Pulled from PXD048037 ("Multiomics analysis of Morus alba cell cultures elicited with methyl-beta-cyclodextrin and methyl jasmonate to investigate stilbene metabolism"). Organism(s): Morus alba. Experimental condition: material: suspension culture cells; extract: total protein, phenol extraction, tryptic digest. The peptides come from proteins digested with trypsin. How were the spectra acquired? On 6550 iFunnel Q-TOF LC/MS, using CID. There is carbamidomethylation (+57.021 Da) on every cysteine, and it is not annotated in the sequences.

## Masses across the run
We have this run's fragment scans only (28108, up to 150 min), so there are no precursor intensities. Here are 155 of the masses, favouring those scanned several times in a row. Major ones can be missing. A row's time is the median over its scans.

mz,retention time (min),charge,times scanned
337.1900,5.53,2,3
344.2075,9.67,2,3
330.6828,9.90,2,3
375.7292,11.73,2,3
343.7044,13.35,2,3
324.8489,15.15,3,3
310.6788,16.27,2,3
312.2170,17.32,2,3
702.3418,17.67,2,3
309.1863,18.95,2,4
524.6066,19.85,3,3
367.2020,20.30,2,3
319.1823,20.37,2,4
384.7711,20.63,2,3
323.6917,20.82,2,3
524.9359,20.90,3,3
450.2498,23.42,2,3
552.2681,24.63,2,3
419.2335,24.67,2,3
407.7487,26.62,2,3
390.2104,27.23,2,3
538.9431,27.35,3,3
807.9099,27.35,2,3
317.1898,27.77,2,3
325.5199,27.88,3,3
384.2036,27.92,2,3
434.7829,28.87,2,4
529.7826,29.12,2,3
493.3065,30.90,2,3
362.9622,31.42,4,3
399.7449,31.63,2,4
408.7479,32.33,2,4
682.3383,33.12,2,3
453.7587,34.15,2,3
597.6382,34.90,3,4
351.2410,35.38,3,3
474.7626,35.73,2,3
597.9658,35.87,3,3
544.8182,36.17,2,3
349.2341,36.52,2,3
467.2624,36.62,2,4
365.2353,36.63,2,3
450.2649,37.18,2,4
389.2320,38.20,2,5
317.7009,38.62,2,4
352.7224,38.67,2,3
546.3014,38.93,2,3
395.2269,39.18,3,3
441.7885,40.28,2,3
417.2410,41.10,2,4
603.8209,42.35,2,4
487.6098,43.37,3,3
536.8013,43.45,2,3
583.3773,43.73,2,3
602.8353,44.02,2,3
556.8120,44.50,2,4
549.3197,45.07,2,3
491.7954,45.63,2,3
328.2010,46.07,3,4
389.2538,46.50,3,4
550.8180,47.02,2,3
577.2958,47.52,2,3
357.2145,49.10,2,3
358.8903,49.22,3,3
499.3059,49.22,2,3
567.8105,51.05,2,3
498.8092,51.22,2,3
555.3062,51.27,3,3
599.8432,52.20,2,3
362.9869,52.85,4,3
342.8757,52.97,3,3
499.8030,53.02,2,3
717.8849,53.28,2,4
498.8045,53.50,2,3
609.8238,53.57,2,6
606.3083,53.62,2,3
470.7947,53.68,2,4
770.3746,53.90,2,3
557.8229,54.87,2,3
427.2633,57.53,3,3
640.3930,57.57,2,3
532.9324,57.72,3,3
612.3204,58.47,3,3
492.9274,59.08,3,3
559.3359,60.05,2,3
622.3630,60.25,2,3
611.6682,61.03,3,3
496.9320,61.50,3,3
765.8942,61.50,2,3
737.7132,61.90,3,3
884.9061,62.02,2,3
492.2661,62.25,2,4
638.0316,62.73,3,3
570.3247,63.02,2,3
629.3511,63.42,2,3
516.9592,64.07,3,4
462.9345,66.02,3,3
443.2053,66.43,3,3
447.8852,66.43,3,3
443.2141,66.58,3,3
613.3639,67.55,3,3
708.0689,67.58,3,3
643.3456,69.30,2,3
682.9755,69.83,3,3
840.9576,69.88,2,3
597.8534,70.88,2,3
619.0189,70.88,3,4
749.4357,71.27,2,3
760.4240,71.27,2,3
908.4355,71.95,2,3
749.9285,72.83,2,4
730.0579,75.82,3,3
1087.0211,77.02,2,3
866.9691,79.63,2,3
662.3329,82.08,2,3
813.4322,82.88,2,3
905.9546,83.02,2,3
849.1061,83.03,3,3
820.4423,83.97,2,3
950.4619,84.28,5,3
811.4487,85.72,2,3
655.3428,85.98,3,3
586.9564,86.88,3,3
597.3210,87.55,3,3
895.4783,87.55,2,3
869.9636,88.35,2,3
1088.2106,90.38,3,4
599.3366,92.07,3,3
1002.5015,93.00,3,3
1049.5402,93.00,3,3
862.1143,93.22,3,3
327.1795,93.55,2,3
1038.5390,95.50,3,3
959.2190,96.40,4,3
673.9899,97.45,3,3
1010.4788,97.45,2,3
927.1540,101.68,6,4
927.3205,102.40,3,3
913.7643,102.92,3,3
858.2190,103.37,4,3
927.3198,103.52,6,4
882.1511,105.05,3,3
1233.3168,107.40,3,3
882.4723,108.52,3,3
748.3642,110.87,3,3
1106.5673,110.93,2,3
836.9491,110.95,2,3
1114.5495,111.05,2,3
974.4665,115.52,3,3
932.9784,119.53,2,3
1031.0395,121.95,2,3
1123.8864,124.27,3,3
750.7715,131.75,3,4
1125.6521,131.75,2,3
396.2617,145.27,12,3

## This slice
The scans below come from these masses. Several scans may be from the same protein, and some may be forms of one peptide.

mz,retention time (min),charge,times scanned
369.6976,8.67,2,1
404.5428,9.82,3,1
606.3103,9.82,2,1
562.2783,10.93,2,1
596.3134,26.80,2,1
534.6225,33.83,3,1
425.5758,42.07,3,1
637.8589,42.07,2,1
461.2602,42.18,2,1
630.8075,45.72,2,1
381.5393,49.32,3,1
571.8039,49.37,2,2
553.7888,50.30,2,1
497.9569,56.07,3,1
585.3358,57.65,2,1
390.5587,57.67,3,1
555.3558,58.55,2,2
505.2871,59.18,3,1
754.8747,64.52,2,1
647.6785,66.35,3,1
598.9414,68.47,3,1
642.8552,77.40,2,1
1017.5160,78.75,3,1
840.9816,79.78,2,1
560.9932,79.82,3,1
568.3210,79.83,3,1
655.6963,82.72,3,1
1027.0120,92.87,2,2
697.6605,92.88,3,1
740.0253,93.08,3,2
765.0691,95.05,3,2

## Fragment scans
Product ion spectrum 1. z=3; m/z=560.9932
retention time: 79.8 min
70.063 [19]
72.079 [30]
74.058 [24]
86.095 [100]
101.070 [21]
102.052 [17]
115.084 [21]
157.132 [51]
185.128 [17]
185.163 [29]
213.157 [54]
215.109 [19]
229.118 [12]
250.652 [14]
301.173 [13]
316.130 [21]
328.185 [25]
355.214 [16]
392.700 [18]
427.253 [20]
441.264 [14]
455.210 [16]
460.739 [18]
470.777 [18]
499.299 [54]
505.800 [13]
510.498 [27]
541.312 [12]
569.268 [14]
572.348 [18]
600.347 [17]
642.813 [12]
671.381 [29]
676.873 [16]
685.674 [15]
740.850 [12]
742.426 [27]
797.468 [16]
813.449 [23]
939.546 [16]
Peak assignments: y5 (499.299), y6 +T (600.347), y7 +A (671.381), y8 +A (742.426), y9 +A (813.449), b2 +VL (213.157), b4 +VD (427.253), b8 (797.468), b10 +AA (939.546), y15-NH3(2+) (676.873), a2 (185.163), internal DI (229.118), internal LVD (328.185), imm(P) (70.063), imm(V) (72.079), imm(L/I) (86.095)
Top candidate: VLVDIVSAAAAATPGLGR - probable, 90%
Protein: dynamin GTPase (L484_012638, W9SHM5, Morus notabilis)

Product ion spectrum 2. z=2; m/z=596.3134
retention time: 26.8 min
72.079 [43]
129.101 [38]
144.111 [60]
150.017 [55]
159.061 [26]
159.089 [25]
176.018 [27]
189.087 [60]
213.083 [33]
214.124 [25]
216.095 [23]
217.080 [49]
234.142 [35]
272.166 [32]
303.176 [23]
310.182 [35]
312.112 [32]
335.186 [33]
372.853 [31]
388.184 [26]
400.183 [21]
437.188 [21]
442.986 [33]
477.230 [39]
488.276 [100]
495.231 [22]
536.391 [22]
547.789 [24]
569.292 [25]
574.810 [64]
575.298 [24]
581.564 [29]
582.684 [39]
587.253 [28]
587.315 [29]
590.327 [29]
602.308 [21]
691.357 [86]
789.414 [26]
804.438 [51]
Peak assignments: y4 (477.230), y6 +TI (691.357), y7 +I (804.438), y8(2+) +K[Carbamyl] (488.276), b2 +SE (217.080), b3 +K[Carbamyl] (388.184), b5 +IT (602.308), y1-H2O (129.101), a2 (189.087), prec-H2O(2+) (587.315)
Top candidate: SEK[Carbamyl]ITITNDK - probable, 90%
Protein: Luminal-binding protein 5 (L484_007819, W9RWI9, Morus notabilis)

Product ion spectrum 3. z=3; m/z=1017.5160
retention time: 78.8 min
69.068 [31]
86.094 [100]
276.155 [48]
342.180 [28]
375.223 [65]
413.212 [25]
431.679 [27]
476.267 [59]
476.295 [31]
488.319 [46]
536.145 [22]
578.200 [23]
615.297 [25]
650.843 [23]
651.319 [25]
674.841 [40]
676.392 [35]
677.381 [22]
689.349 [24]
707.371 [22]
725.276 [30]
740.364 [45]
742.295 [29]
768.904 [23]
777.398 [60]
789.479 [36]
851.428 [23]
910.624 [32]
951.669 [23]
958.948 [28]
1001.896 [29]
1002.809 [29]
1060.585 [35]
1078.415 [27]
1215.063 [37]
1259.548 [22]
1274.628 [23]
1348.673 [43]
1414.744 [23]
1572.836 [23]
Peak assignments: y2 +EK (276.155), y3 +V (375.223), y4 +T (476.267), y6 +TV (676.392), y7 +L (789.479), y10 +DGV (1060.585), y12 +CQ (1348.673), y12(2+) (674.841), y13(2+) +M (740.364), b4 (488.319), b13(2+) (707.371), b15-H2O(2+) (777.398), imm(L/I) (86.094)
Top candidate: KFVLPENANTDAISAMCQDGVLTVTVEK - probable, 90%
Protein: SHSP domain-containing protein (L484_003777, W9QZZ7, Morus notabilis)

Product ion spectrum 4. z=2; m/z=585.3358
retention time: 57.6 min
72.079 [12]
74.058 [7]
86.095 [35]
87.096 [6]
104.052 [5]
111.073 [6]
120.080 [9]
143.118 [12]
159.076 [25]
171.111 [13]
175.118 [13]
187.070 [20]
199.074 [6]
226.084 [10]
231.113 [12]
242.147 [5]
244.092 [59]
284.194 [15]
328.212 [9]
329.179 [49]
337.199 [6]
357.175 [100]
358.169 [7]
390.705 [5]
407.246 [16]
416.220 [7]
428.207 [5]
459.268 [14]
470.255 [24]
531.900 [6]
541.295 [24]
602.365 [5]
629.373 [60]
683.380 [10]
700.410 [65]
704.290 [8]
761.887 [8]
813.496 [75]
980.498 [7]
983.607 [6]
Peak assignments: y1 +R (175.118), y4 +NVA (459.268), y6 +GL (629.373), y7 +A (700.410), y8 +I (813.496), y8(2+) (407.246), y10 +GI (983.607), b2 +DA (187.070), b3 +G (244.092), b4 +I (357.175), b5 +I (470.255), b6 +A (541.295), y7-NH3 (683.380), b3-H2O (226.084), a2 (159.076), a4 (329.179), internal GI-CO (143.118), internal GI (171.111), internal AGI (242.147), internal GII (284.194), imm(V) (72.079), imm(L/I) (86.095)
Top candidate: DAGIIAGLNVAR - confident, 99%
Protein: Luminal-binding protein 5 (L484_007819, W9RWI9, Morus notabilis)

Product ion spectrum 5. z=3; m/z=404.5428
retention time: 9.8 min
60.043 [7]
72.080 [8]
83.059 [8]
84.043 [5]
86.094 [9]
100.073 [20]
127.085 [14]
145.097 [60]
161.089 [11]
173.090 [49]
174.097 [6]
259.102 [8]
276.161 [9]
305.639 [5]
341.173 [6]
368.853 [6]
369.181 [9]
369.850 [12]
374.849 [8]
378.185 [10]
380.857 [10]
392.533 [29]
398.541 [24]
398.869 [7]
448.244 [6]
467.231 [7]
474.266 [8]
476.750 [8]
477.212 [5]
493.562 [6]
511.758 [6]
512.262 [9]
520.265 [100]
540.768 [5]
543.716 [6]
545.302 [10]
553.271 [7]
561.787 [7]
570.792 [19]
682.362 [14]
Peak assignments: y4 (474.266), y5 +A (545.302), y6 +H (682.362), y8(2+) +NV (448.244), y9(2+) +G (476.750), y10(2+) +S (520.265), y11(2+) +T (570.792), b2 +AT (173.090), y10-NH3(2+) (511.758), y11-H2O(2+) (561.787), a2 (145.097), prec-H2O(3+) (398.541), prec-NH3(3+) (398.869), internal SGN (259.102), imm(V) (72.080), imm(E-H2O) (84.043)
Top candidate: ATSGNVHAAVER - confident, 99%
Protein: Ubiquilin-1 (L484_006581, W9S8S6, Morus notabilis)

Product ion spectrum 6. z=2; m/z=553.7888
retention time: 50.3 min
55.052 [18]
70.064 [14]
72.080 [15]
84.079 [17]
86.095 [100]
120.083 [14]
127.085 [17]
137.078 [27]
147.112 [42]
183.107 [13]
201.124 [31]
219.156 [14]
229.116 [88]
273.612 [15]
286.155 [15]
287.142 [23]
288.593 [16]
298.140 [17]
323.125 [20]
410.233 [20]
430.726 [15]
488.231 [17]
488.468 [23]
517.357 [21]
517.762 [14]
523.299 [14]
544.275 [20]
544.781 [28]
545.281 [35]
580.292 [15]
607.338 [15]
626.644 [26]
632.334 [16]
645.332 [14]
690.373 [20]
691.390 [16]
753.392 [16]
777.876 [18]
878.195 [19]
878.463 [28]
Peak assignments: none made
Top candidate: not identified

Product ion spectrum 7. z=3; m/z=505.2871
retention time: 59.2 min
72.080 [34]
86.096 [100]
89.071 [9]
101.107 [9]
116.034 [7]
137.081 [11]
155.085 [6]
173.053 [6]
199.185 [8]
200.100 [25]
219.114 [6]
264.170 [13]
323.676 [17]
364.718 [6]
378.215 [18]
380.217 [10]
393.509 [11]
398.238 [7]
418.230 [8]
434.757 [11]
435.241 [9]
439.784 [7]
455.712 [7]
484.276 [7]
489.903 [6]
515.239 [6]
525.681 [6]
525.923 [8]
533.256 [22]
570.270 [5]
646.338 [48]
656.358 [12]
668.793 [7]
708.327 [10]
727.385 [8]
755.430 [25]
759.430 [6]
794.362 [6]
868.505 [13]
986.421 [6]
Peak assignments: y4 (418.230), y5 +D (533.256), y6 +L (646.338), y6(2+) (323.676), y7 +I (759.430), y7(2+) (380.217), b6 (656.358), b7 +V (755.430), b7(2+) (378.215), b8 +I (868.505), b8(2+) (434.757), y5-H2O (515.239), imm(V) (72.080), imm(L/I) (86.096), imm(K) (101.107)
Top candidate: VKLEADVILDEAAK - probable, 90%
Protein: DJ-1/PfpI domain-containing protein (L484_018673, W9S9W0, Morus notabilis)

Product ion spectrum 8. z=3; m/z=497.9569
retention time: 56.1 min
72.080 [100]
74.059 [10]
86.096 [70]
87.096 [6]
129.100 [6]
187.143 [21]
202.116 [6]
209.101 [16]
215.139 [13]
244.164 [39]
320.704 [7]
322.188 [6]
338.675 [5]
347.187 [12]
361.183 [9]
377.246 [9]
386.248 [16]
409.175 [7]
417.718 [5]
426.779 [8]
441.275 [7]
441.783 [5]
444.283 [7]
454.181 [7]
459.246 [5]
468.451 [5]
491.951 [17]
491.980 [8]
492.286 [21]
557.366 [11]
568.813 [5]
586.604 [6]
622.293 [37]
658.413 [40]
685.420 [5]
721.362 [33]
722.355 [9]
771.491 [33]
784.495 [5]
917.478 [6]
Peak assignments: none made
Top candidate: unassigned

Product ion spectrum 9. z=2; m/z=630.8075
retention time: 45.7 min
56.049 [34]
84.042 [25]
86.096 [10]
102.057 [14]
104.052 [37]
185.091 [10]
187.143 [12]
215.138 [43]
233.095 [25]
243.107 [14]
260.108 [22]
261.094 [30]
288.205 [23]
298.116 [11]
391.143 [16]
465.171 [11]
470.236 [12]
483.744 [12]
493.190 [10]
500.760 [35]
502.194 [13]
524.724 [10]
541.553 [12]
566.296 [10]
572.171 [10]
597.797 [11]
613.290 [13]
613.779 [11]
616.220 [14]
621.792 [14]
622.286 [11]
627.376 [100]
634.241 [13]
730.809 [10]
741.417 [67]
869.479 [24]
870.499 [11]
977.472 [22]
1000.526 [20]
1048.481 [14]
Peak assignments: y2 +LR (288.205), y5 +PEL (627.376), y6 +N (741.417), y7 +Q (869.479), y8 +M (1000.526), y8(2+) (500.760), y9(2+) +M (566.296), b2 +EM (261.094), b5 +MQN (634.241), b5-H2O (616.220), a2 (233.095), prec-H2O(2+) (621.792), prec-NH3(2+) (622.286), internal QN (243.107), internal MQ (260.108), imm(L/I) (86.096), imm(M) (104.052)
Top candidate: EMMQNPELLR - confident, 99%
Protein: Ubiquilin-1 (L484_006581, W9S8S6, Morus notabilis)

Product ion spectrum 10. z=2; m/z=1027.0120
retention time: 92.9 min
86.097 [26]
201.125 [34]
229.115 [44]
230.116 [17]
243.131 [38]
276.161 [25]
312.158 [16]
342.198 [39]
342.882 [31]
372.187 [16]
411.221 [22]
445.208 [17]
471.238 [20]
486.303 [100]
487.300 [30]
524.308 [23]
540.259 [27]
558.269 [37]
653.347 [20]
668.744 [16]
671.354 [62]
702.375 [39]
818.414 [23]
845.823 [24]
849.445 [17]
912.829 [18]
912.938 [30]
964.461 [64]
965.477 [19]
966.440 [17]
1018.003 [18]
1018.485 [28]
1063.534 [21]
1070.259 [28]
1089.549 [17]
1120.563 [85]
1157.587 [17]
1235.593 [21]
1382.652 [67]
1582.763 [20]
Peak assignments: y2 +TR (276.161), y4 +PL (486.303), y6 +SE (702.375), y7 +F (849.445), y8 +D (964.461), y9 +V (1063.534), y10 +G (1120.563), y11 +D (1235.593), y12 +F (1382.652), y14 +SL (1582.763), y16(2+) +IE (912.938), b2 +VE (229.115), b3 +I (342.198), b4 +E (471.238), b5 +S (558.269), b6 +L (671.354), b7 +F (818.414), b10 +DGV (1089.549), b5-H2O (540.259), b6-H2O (653.347), a2 (201.125), prec-H2O(2+) (1018.003), prec-NH3(2+) (1018.485), internal EI (243.131), imm(L/I) (86.097)
Top candidate: VEIESLFDGVDFSEPLTR - confident, 99%
Protein: Luminal-binding protein 5 (L484_007819, W9RWI9, Morus notabilis)

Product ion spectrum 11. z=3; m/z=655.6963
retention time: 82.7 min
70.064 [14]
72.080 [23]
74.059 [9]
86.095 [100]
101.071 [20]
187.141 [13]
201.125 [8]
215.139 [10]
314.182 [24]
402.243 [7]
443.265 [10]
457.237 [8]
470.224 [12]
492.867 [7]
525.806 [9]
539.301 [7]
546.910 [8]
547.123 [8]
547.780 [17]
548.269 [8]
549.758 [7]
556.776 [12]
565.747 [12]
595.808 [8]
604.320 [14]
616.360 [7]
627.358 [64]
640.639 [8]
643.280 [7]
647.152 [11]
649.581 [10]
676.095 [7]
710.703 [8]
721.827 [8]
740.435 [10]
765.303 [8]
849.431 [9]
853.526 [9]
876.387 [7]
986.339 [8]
Peak assignments: y3 +LNR (402.243), y5 +PQ (627.358), y5(2+) (314.182), y6 +L (740.435), y7 +L (853.526), b2 +LT (215.139), y9-H2O(2+) (525.806), a2 (187.141), internal SL (201.125), internal LQQS (457.237), imm(P) (70.064), imm(T) (74.059), imm(L/I) (86.095), imm(Q) (101.071)
Top candidate: LTNPETLQQSLLPQLNR - probable, 85%
Protein: Ubiquilin-1 (L484_006581, W9S8S6, Morus notabilis)

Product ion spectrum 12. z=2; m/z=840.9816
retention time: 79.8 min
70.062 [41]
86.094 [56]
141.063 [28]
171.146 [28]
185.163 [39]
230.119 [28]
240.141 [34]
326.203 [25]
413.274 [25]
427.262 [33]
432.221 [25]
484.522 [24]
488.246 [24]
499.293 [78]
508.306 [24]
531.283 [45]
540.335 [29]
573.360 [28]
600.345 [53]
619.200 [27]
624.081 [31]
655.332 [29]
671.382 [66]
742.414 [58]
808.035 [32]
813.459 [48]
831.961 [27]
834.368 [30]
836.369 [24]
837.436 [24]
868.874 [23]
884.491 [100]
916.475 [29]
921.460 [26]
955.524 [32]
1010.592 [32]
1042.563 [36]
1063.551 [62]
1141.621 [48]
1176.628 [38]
The same neutral mass as scan 1, at another charge and at about the same time. Shared peaks include that scan's b4, y5, y6, y7, y8 and y9.
Peak assignments: y5 (499.293), y6 +T (600.345), y7 +A (671.382), y8 +A (742.414), y9 +A (813.459), y10 +A (884.491), y11 +A (955.524), y12 +S (1042.563), y13 +V (1141.621), b4 (427.262), b5 +I (540.335), b11 (1010.592), a2 (185.163), imm(P) (70.062), imm(L/I) (86.094)
Top candidate: VLVDIVSAAAAATPGLGR - probable, 90%
Protein: dynamin GTPase (L484_012638, W9SHM5, Morus notabilis)

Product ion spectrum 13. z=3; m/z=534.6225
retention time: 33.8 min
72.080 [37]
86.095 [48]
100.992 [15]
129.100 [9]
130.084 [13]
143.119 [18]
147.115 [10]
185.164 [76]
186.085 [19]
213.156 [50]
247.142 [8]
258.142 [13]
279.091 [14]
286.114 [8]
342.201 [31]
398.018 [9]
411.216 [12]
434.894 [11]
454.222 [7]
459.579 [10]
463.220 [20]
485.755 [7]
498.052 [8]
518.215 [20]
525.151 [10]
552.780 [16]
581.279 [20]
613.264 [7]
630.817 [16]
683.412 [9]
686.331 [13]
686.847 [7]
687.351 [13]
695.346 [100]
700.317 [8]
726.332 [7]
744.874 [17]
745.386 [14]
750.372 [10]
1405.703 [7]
Peak assignments: y1 +K (147.115), y9(2+) (552.780), y11(2+) +VG (630.817), y12(2+) +E (695.346), y13(2+) +V (744.874), b2 +IV (213.156), b3 +E (342.201), y1-H2O (129.100), y1-NH3 (130.084), y2-H2O (258.142), y12-H2O(2+) (686.331), y12-NH3(2+) (686.847), a2 (185.164), imm(V) (72.080), imm(L/I) (86.095)
Top candidate: IVEVGVSEERVEEK - probable, 90%
Protein: Translocase of chloroplast 120 (L484_024969, W9QKE7, Morus notabilis)

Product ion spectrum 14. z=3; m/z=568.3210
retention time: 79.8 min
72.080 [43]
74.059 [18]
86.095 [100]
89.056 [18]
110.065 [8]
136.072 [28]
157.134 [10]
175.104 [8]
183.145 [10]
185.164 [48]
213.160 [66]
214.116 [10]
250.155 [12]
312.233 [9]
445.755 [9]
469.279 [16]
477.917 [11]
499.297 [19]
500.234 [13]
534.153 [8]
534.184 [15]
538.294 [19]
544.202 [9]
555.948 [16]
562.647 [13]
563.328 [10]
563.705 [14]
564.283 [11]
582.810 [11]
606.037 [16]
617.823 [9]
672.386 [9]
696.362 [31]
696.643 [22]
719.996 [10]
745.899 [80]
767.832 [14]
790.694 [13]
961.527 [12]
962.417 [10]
Peak assignments: none made
Top candidate: unidentified

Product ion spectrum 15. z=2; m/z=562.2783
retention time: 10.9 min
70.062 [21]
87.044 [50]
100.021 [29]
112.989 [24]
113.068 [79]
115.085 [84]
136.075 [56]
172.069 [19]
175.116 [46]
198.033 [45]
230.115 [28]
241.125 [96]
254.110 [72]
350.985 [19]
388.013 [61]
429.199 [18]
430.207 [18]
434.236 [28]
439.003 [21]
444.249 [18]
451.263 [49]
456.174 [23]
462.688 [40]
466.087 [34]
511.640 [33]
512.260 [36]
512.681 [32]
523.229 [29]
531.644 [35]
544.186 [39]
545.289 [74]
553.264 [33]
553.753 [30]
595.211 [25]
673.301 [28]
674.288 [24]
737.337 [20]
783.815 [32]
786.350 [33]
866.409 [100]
Peak assignments: none made
Top candidate: not identified

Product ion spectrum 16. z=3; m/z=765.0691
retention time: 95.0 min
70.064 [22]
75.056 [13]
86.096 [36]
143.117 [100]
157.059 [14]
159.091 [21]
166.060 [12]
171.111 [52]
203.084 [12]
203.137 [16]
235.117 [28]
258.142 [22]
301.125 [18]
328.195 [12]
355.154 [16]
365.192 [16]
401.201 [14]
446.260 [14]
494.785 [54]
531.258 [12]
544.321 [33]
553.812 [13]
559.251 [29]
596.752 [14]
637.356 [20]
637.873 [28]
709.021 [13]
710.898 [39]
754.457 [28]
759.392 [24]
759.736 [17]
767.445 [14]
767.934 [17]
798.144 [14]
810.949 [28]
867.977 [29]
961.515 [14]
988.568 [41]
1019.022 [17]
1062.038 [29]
Peak assignments: none made
Top candidate: no peptide assigned

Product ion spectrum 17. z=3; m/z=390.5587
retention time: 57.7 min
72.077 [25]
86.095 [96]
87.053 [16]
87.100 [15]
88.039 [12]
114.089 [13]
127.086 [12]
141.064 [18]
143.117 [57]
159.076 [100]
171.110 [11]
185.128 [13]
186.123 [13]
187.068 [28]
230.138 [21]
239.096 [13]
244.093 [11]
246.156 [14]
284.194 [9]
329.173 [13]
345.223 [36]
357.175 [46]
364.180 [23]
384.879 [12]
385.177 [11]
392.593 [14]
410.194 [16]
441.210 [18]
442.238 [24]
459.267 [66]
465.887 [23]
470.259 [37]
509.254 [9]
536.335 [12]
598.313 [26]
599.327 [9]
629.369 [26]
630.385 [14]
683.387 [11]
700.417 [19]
The same neutral mass as scan 4, in a different charge state and at about the same time. Recurring here: that scan's b2, b3, b4, b5, y4, y6 and y7.
Peak assignments: y2 +AR (246.156), y3 +V (345.223), y4 +N (459.267), y4(2+) (230.138), y6 +GL (629.369), y7 +A (700.417), b2 +DA (187.068), b3 +G (244.093), b4 +I (357.175), b5 +I (470.259), b7 +AG (598.313), y4-NH3 (442.238), y7-NH3 (683.387), a1 (88.039), a2 (159.076), prec-NH3(3+) (384.879), internal GI-CO (143.117), internal GI (171.110), internal IA (185.128), internal GII (284.194), imm(L/I) (86.095), imm(L/I) isotope (87.100)
Top candidate: DAGIIAGLNVAR - confident, 99%
Protein: Luminal-binding protein 5 (L484_007819, W9RWI9, Morus notabilis)

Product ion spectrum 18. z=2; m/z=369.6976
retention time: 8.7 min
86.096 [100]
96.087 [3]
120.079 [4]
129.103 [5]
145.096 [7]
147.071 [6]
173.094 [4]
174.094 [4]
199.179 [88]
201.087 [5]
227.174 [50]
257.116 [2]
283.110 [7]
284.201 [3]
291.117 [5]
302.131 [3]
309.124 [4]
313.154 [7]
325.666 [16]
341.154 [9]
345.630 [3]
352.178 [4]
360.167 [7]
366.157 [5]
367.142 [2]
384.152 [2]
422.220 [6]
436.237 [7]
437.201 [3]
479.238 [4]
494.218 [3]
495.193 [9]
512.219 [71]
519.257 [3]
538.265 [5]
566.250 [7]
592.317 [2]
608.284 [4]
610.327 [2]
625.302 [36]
Peak assignments: y3 +HGQ (341.154), y5 +GN (512.219), y6 +L (625.302), y6(2+) (313.154), b2 +LL (227.174), b6 (592.317), y5-NH3 (495.193), a2 (199.179), imm(L/I) (86.096)
Top candidate: LLGNHGQ - probable, 95%
Protein: Ubiquilin-1 (L484_006581, W9S8S6, Morus notabilis)

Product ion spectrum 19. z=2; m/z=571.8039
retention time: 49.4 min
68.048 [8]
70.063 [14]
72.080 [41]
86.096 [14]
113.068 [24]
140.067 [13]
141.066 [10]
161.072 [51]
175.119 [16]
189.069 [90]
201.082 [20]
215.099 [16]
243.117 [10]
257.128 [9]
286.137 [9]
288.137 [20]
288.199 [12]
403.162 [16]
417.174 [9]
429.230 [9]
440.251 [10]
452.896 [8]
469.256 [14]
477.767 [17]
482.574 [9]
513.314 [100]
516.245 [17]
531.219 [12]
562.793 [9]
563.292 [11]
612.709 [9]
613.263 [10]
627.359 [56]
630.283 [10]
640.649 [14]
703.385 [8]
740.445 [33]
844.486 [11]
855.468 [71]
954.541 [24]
Peak assignments: y1 +R (175.119), y2 +L (288.199), y4 +PQ (513.314), y5 +N (627.359), y6 +L (740.445), y7 +D (855.468), y8 +V (954.541), y8(2+) (477.767), b2 +GM (189.069), b3 +V (288.137), b4 +D (403.162), b5 +L (516.245), b6 +N (630.283), y8-NH3(2+) (469.256), b6-NH3 (613.263), a2 (161.072), prec-H2O(2+) (562.793), prec-NH3(2+) (563.292), imm(P) (70.063), imm(V) (72.080), imm(L/I) (86.096)
Top candidate: GMVDLNPQLR - confident, 99%
Protein: Ubiquilin-1 (L484_006581, W9S8S6, Morus notabilis)

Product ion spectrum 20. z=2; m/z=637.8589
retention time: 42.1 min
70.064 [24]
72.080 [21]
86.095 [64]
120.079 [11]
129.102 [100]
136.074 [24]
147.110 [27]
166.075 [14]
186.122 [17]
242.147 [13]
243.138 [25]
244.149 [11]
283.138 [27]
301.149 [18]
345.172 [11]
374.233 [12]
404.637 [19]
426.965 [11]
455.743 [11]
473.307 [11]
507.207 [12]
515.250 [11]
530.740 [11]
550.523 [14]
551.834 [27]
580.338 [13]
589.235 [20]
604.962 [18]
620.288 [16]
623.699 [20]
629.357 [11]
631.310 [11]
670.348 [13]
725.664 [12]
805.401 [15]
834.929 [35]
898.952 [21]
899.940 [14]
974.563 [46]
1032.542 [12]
Peak assignments: y1 +K (147.110), y3 +NI (374.233), y4 +V (473.307), y8 (974.563), y9(2+) +K (551.834), y10(2+) +G (580.338), b3 +DGK (301.149), y1-H2O (129.102), b3-H2O (283.138), prec-NH3(2+) (629.357), imm(P) (70.064), imm(V) (72.080), imm(L/I) (86.095), imm(Y) (136.074)
Top candidate: DGKPYIQVNIK - confident, 99%
Protein: Luminal-binding protein 5 (L484_007819, W9RWI9, Morus notabilis)

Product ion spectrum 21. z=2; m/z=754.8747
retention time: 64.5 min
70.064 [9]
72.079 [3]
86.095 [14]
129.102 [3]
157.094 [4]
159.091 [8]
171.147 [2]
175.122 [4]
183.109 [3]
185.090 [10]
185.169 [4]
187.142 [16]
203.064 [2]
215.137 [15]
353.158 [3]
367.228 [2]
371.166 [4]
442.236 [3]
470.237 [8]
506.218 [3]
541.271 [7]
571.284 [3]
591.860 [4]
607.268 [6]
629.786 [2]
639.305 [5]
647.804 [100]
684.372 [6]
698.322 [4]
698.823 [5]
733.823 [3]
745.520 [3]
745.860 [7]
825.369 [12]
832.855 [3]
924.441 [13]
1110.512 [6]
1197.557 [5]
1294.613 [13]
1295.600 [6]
Peak assignments: y1 +R (175.122), y4 +DSE (506.218), y5 +T (607.268), y7 +AF (825.369), y8 +V (924.441), y9 +W (1110.512), y10 +S (1197.557), y11 +P (1294.613), y11(2+) (647.804), y12(2+) +T (698.322), b2 +IT (215.137), b6 (684.372), y11-NH3(2+) (639.305), a2 (187.142), prec-H2O(2+) (745.860), internal PS (185.090), internal DS (203.064), internal PSWV (470.237), imm(P) (70.064), imm(V) (72.079), imm(L/I) (86.095), imm(W) (159.091), y12(2+) isotope (698.823)
Top candidate: ITPSWVAFTDSER - confident, 99%
Protein: Luminal-binding protein 5 (L484_007819, W9RWI9, Morus notabilis)

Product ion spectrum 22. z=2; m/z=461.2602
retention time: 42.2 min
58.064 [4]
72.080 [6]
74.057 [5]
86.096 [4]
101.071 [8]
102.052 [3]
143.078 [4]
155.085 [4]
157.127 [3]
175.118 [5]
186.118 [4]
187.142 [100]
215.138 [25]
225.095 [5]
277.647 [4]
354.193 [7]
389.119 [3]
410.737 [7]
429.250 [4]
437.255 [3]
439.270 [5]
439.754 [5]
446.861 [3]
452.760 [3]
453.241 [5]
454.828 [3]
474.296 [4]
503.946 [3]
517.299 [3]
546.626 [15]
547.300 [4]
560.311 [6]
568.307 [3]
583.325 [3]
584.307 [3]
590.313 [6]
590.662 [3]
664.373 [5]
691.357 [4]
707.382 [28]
Peak assignments: y1 +R (175.118), y4 +DVK[Carbamyl] (560.311), y5 +F (707.382), y5(2+) (354.193), y6(2+) +I (410.737), b2 +TI (215.138), a2 (187.142), imm(V) (72.080), imm(L/I) (86.096)
Top candidate: TIFDVK[Carbamyl]R - possible, 60% / TLKEKM[Oxidation]R - unlikely, 15%
Protein: Luminal-binding protein 5 (L484_007819, W9RWI9, Morus notabilis), if the peptide is right

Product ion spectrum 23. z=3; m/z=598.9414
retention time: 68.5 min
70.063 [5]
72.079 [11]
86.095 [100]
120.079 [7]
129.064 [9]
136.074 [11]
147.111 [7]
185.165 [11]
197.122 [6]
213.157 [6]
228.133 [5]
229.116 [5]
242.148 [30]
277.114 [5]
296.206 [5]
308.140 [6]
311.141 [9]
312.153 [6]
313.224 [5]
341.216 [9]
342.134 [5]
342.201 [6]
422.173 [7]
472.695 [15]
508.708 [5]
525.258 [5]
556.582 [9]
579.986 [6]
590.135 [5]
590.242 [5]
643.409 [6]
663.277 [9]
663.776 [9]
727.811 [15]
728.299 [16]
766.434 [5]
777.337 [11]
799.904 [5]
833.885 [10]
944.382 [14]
Peak assignments: y1 +K (147.111), y7 (944.382), y7(2+) (472.695), y10(2+) +FYA (663.277), y11(2+) +E (727.811), y12(2+) +V (777.337), y13(2+) +L (833.885), b2 +GA (129.064), b3 +L (242.148), b4 +V (341.216), a4 (313.224), internal LV-CO (185.165), internal LV (213.157), internal VE (229.116), internal EF (277.114), internal LVE (342.201), imm(P) (70.063), imm(V) (72.079), imm(L/I) (86.095), imm(F) (120.079), imm(Y) (136.074), y10(2+) isotope (663.776)
Top candidate: GALVEFYAPWCGHCK - probable, 90%
Protein: protein disulfide-isomerase (L484_001906, W9R6P5, Morus notabilis)

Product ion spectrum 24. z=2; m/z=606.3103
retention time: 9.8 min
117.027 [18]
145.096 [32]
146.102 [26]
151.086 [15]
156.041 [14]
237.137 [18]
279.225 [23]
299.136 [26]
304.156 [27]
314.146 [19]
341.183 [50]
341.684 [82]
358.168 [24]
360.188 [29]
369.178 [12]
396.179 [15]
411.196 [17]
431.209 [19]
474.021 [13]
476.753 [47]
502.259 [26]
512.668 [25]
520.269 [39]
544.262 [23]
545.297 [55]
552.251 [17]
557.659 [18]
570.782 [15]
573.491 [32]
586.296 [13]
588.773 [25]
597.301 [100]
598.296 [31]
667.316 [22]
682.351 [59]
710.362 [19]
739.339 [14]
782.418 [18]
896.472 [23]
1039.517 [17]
Same neutral mass as scan 5, in a different charge state and at about the same time. The peaks in common include that scan's y5, y6, y9(2+), y10(2+) and y11(2+).
Peak assignments: y2 +ER (304.156), y5 +AAV (545.297), y6 +H (682.351), y6(2+) (341.684), y9(2+) +GNV (476.753), y10 +S (1039.517), y10(2+) (520.269), y11(2+) +T (570.782), b7 (667.316), b4-H2O (299.136), a2 (145.096), prec-H2O(2+) (597.301), internal SGNV (358.168)
Top candidate: ATSGNVHAAVER - confident, 99%
Protein: Ubiquilin-1 (L484_006581, W9S8S6, Morus notabilis)

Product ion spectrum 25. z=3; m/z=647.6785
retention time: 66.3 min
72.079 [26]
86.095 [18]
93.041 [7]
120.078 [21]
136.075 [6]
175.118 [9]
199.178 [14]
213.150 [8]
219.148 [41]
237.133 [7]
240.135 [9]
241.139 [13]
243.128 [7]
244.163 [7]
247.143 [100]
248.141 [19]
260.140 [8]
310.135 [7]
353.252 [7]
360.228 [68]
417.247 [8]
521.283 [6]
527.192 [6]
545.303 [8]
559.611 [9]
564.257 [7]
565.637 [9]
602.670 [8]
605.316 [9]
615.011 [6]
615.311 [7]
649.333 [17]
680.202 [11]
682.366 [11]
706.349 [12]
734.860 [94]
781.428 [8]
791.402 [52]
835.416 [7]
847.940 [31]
Peak assignments: y1 +R (175.118), y5 (545.303), y6 +H (682.366), y7 +V (781.428), y12(2+) (605.316), y14(2+) +DS (706.349), y15(2+) +G (734.860), y16(2+) +I (791.402), y17(2+) +L (847.940), b2 +VF (247.143), b3 +L (360.228), a2 (219.148), internal VH (237.133), imm(V) (72.079), imm(L/I) (86.095)
Top candidate: VFLIGDSSGGNLVHEVAAR - confident, 99%
Protein: Putative carboxylesterase 6 (L484_002486, W9RTE1, Morus notabilis)

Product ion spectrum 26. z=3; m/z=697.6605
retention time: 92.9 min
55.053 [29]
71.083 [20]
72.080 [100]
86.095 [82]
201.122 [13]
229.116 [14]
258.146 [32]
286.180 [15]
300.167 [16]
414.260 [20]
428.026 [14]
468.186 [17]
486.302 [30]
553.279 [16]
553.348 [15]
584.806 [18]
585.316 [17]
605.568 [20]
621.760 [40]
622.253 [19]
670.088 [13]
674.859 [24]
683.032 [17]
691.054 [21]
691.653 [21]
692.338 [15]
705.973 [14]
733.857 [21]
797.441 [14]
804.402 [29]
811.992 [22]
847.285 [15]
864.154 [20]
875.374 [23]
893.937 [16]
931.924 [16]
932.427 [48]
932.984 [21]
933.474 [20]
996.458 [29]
Peak assignments: none made
Top candidate: no confident match

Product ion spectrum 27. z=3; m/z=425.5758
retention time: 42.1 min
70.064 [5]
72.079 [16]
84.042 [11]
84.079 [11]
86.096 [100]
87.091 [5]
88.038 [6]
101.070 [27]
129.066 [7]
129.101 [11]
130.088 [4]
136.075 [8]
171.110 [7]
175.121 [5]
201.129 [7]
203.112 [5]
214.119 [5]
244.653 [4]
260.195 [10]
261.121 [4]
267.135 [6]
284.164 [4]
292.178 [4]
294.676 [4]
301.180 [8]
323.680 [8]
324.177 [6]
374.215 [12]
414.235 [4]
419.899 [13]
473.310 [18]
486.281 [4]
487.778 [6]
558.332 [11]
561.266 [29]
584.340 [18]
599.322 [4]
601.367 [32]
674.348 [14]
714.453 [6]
Peak assignments: y2 +IK (260.195), y4 +VN (473.310), y5 +Q (601.367), y6 +I (714.453), y8(2+) +PY (487.778), b5 (561.266), b6 +I (674.348), y1-H2O (129.101), y1-NH3 (130.088), y5-NH3 (584.340), a1 (88.038), prec-NH3(3+) (419.899), internal VN (214.119), internal PY (261.121), imm(P) (70.064), imm(V) (72.079), imm(L/I) (86.096), imm(Q) (101.070), imm(Y) (136.075)
Top candidate: DGKPYIQVNIK - confident, 99%
Protein: Luminal-binding protein 5 (L484_007819, W9RWI9, Morus notabilis)

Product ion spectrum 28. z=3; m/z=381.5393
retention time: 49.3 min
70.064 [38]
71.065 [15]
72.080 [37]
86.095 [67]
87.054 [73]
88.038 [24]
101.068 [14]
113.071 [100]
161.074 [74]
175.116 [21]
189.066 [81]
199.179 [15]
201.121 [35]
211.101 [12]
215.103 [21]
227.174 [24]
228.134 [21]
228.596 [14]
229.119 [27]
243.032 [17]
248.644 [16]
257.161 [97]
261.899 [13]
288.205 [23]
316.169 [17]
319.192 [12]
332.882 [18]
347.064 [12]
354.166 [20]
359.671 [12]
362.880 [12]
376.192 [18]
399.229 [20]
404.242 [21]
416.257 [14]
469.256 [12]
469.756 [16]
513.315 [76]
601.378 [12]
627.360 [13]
The same neutral mass as scan 19, in a different charge state and at about the same time. Recurring here: that scan's b2, y1, y2, y4 and y5.
Peak assignments: y1 +R (175.116), y2 +L (288.205), y3 +Q (416.257), y4 +P (513.315), y4(2+) (257.161), y5 +N (627.360), b2 +GM (189.066), y3-NH3 (399.229), y4-NH3(2+) (248.644), y8-NH3(2+) (469.256), a2 (161.074), internal DL-CO (201.121), internal VD (215.103), internal LN (228.134), internal DL (229.119), imm(P) (70.064), imm(V) (72.080), imm(L/I) (86.095), imm(N) (87.054), imm(D) (88.038)
Top candidate: GMVDLNPQLR - confident, 99%
Protein: Ubiquilin-1 (L484_006581, W9S8S6, Morus notabilis)

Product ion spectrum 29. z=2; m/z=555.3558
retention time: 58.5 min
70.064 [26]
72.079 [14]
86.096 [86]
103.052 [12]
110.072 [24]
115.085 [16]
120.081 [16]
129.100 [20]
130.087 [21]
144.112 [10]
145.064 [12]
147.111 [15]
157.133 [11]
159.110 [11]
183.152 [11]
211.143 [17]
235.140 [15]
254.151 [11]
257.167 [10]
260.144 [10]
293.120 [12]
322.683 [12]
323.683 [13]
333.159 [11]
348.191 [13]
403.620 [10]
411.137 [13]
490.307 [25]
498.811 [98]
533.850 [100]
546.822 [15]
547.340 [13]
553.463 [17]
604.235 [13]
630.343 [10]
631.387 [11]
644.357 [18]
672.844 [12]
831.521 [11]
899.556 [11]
Peak assignments: none made
Top candidate: no confident match

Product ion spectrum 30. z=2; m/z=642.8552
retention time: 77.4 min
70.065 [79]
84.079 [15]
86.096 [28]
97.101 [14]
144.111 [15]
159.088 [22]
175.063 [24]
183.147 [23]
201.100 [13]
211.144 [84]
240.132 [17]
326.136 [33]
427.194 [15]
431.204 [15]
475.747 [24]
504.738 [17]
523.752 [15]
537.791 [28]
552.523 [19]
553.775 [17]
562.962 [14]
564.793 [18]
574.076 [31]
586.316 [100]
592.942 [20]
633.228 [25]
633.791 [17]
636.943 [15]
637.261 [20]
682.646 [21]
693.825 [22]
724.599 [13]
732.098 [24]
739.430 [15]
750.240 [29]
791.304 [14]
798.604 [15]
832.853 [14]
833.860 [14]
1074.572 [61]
Peak assignments: y9 (1074.572), y9(2+) (537.791), y10(2+) +P (586.316), b2 +LP (211.144), a2 (183.147), imm(P) (70.065), imm(L/I) (86.096)
Top candidate: LPPMLLCIAEK - possible, 60%
Protein: Putative carboxylesterase 6 (L484_002486, W9RTE1, Morus notabilis), if the peptide is right

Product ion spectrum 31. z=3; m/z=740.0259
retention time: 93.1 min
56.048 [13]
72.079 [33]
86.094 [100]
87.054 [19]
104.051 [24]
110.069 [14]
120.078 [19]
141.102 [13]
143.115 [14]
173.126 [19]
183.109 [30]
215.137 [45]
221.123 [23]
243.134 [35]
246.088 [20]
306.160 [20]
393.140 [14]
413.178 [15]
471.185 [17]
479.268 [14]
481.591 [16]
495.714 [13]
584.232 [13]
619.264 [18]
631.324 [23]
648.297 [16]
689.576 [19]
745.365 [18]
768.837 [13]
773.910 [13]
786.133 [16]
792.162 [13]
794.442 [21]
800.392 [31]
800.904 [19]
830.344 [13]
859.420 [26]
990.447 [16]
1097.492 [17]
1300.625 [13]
Peak assignments: y2 +MR (306.160), y5 +PDL (631.324), y6 +N (745.365), y7 +N (859.420), y8 +M (990.447), y14(2+) (800.392), b2 +EI (243.134), b5 +MNM (619.264), y11-H2O (1300.625), b4-NH3 (471.185), b10-H2O (1097.492), a2 (215.137), imm(L/I) (86.094), imm(M) (104.051)
Top candidate: EIMNMPAIQSLMNNPDLMR - probable, 90%
Protein: Ubiquilin-1 (L484_006581, W9S8S6, Morus notabilis)

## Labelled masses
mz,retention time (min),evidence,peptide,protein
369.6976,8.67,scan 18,LLGNHGQ,Ubiquilin-1 (W9S8S6)
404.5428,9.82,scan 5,ATSGNVHAAVER,Ubiquilin-1 (W9S8S6)
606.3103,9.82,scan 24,ATSGNVHAAVER,Ubiquilin-1 (W9S8S6)
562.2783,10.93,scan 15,unknown,-
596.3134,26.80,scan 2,SEK[Carbamyl]ITITNDK,Luminal-binding protein 5 (W9RWI9)
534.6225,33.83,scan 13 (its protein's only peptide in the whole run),IVEVGVSEERVEEK,Translocase of chloroplast 120 (W9QKE7) (rests on one peptide)
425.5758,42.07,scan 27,DGKPYIQVNIK,Luminal-binding protein 5 (W9RWI9)
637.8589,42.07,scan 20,DGKPYIQVNIK,Luminal-binding protein 5 (W9RWI9)
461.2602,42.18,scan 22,TIFDVK[Carbamyl]R (uncertain),"Luminal-binding protein 5 (W9RWI9), if the peptide is right"
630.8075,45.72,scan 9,EMMQNPELLR,Ubiquilin-1 (W9S8S6)
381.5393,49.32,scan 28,GMVDLNPQLR,Ubiquilin-1 (W9S8S6)
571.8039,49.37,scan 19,GMVDLNPQLR,Ubiquilin-1 (W9S8S6)
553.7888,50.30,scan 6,unknown,-
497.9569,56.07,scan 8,unknown,-
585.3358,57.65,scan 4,DAGIIAGLNVAR,Luminal-binding protein 5 (W9RWI9)
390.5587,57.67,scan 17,DAGIIAGLNVAR,Luminal-binding protein 5 (W9RWI9)
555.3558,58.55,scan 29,unknown,-
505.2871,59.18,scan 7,VKLEADVILDEAAK,DJ-1/PfpI domain-containing protein (W9S9W0)
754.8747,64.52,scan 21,ITPSWVAFTDSER,Luminal-binding protein 5 (W9RWI9)
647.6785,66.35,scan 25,VFLIGDSSGGNLVHEVAAR,Putative carboxylesterase 6 (W9RTE1)
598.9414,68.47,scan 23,GALVEFYAPWCGHCK,protein disulfide-isomerase (W9R6P5)
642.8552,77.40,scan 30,LPPMLLCIAEK (uncertain),"Putative carboxylesterase 6 (W9RTE1), if the peptide is right"
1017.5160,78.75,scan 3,KFVLPENANTDAISAMCQDGVLTVTVEK,SHSP domain-containing protein (W9QZZ7)
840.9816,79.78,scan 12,VLVDIVSAAAAATPGLGR,dynamin GTPase (W9SHM5)
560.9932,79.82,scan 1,VLVDIVSAAAAATPGLGR,dynamin GTPase (W9SHM5)
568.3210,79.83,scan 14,unknown,-
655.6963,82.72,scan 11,LTNPETLQQSLLPQLNR,Ubiquilin-1 (W9S8S6)
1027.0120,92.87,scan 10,VEIESLFDGVDFSEPLTR,Luminal-binding protein 5 (W9RWI9)
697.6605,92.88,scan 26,unknown,-
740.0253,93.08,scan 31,EIMNMPAIQSLMNNPDLMR,Ubiquilin-1 (W9S8S6)
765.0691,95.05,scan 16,unknown,-

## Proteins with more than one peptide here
- Scans 2, 4, 10, 17, 20, 21 and 27: 5 peptides of Luminal-binding protein 5 (L484_007819, W9RWI9, Morus notabilis). These scans cover residues 69-81, 130-140, 193-204, 314-331 and 530-539 of its 667 residues. Scan 22 may belong here too.
- Scans 5, 9, 11, 18, 19, 24, 28 and 31: 6 peptides of Ubiquilin-1 (L484_006581, W9S8S6, Morus notabilis). These scans cover residues 182-200, 423-442, 444-460 and 535-553 of its 553 residues.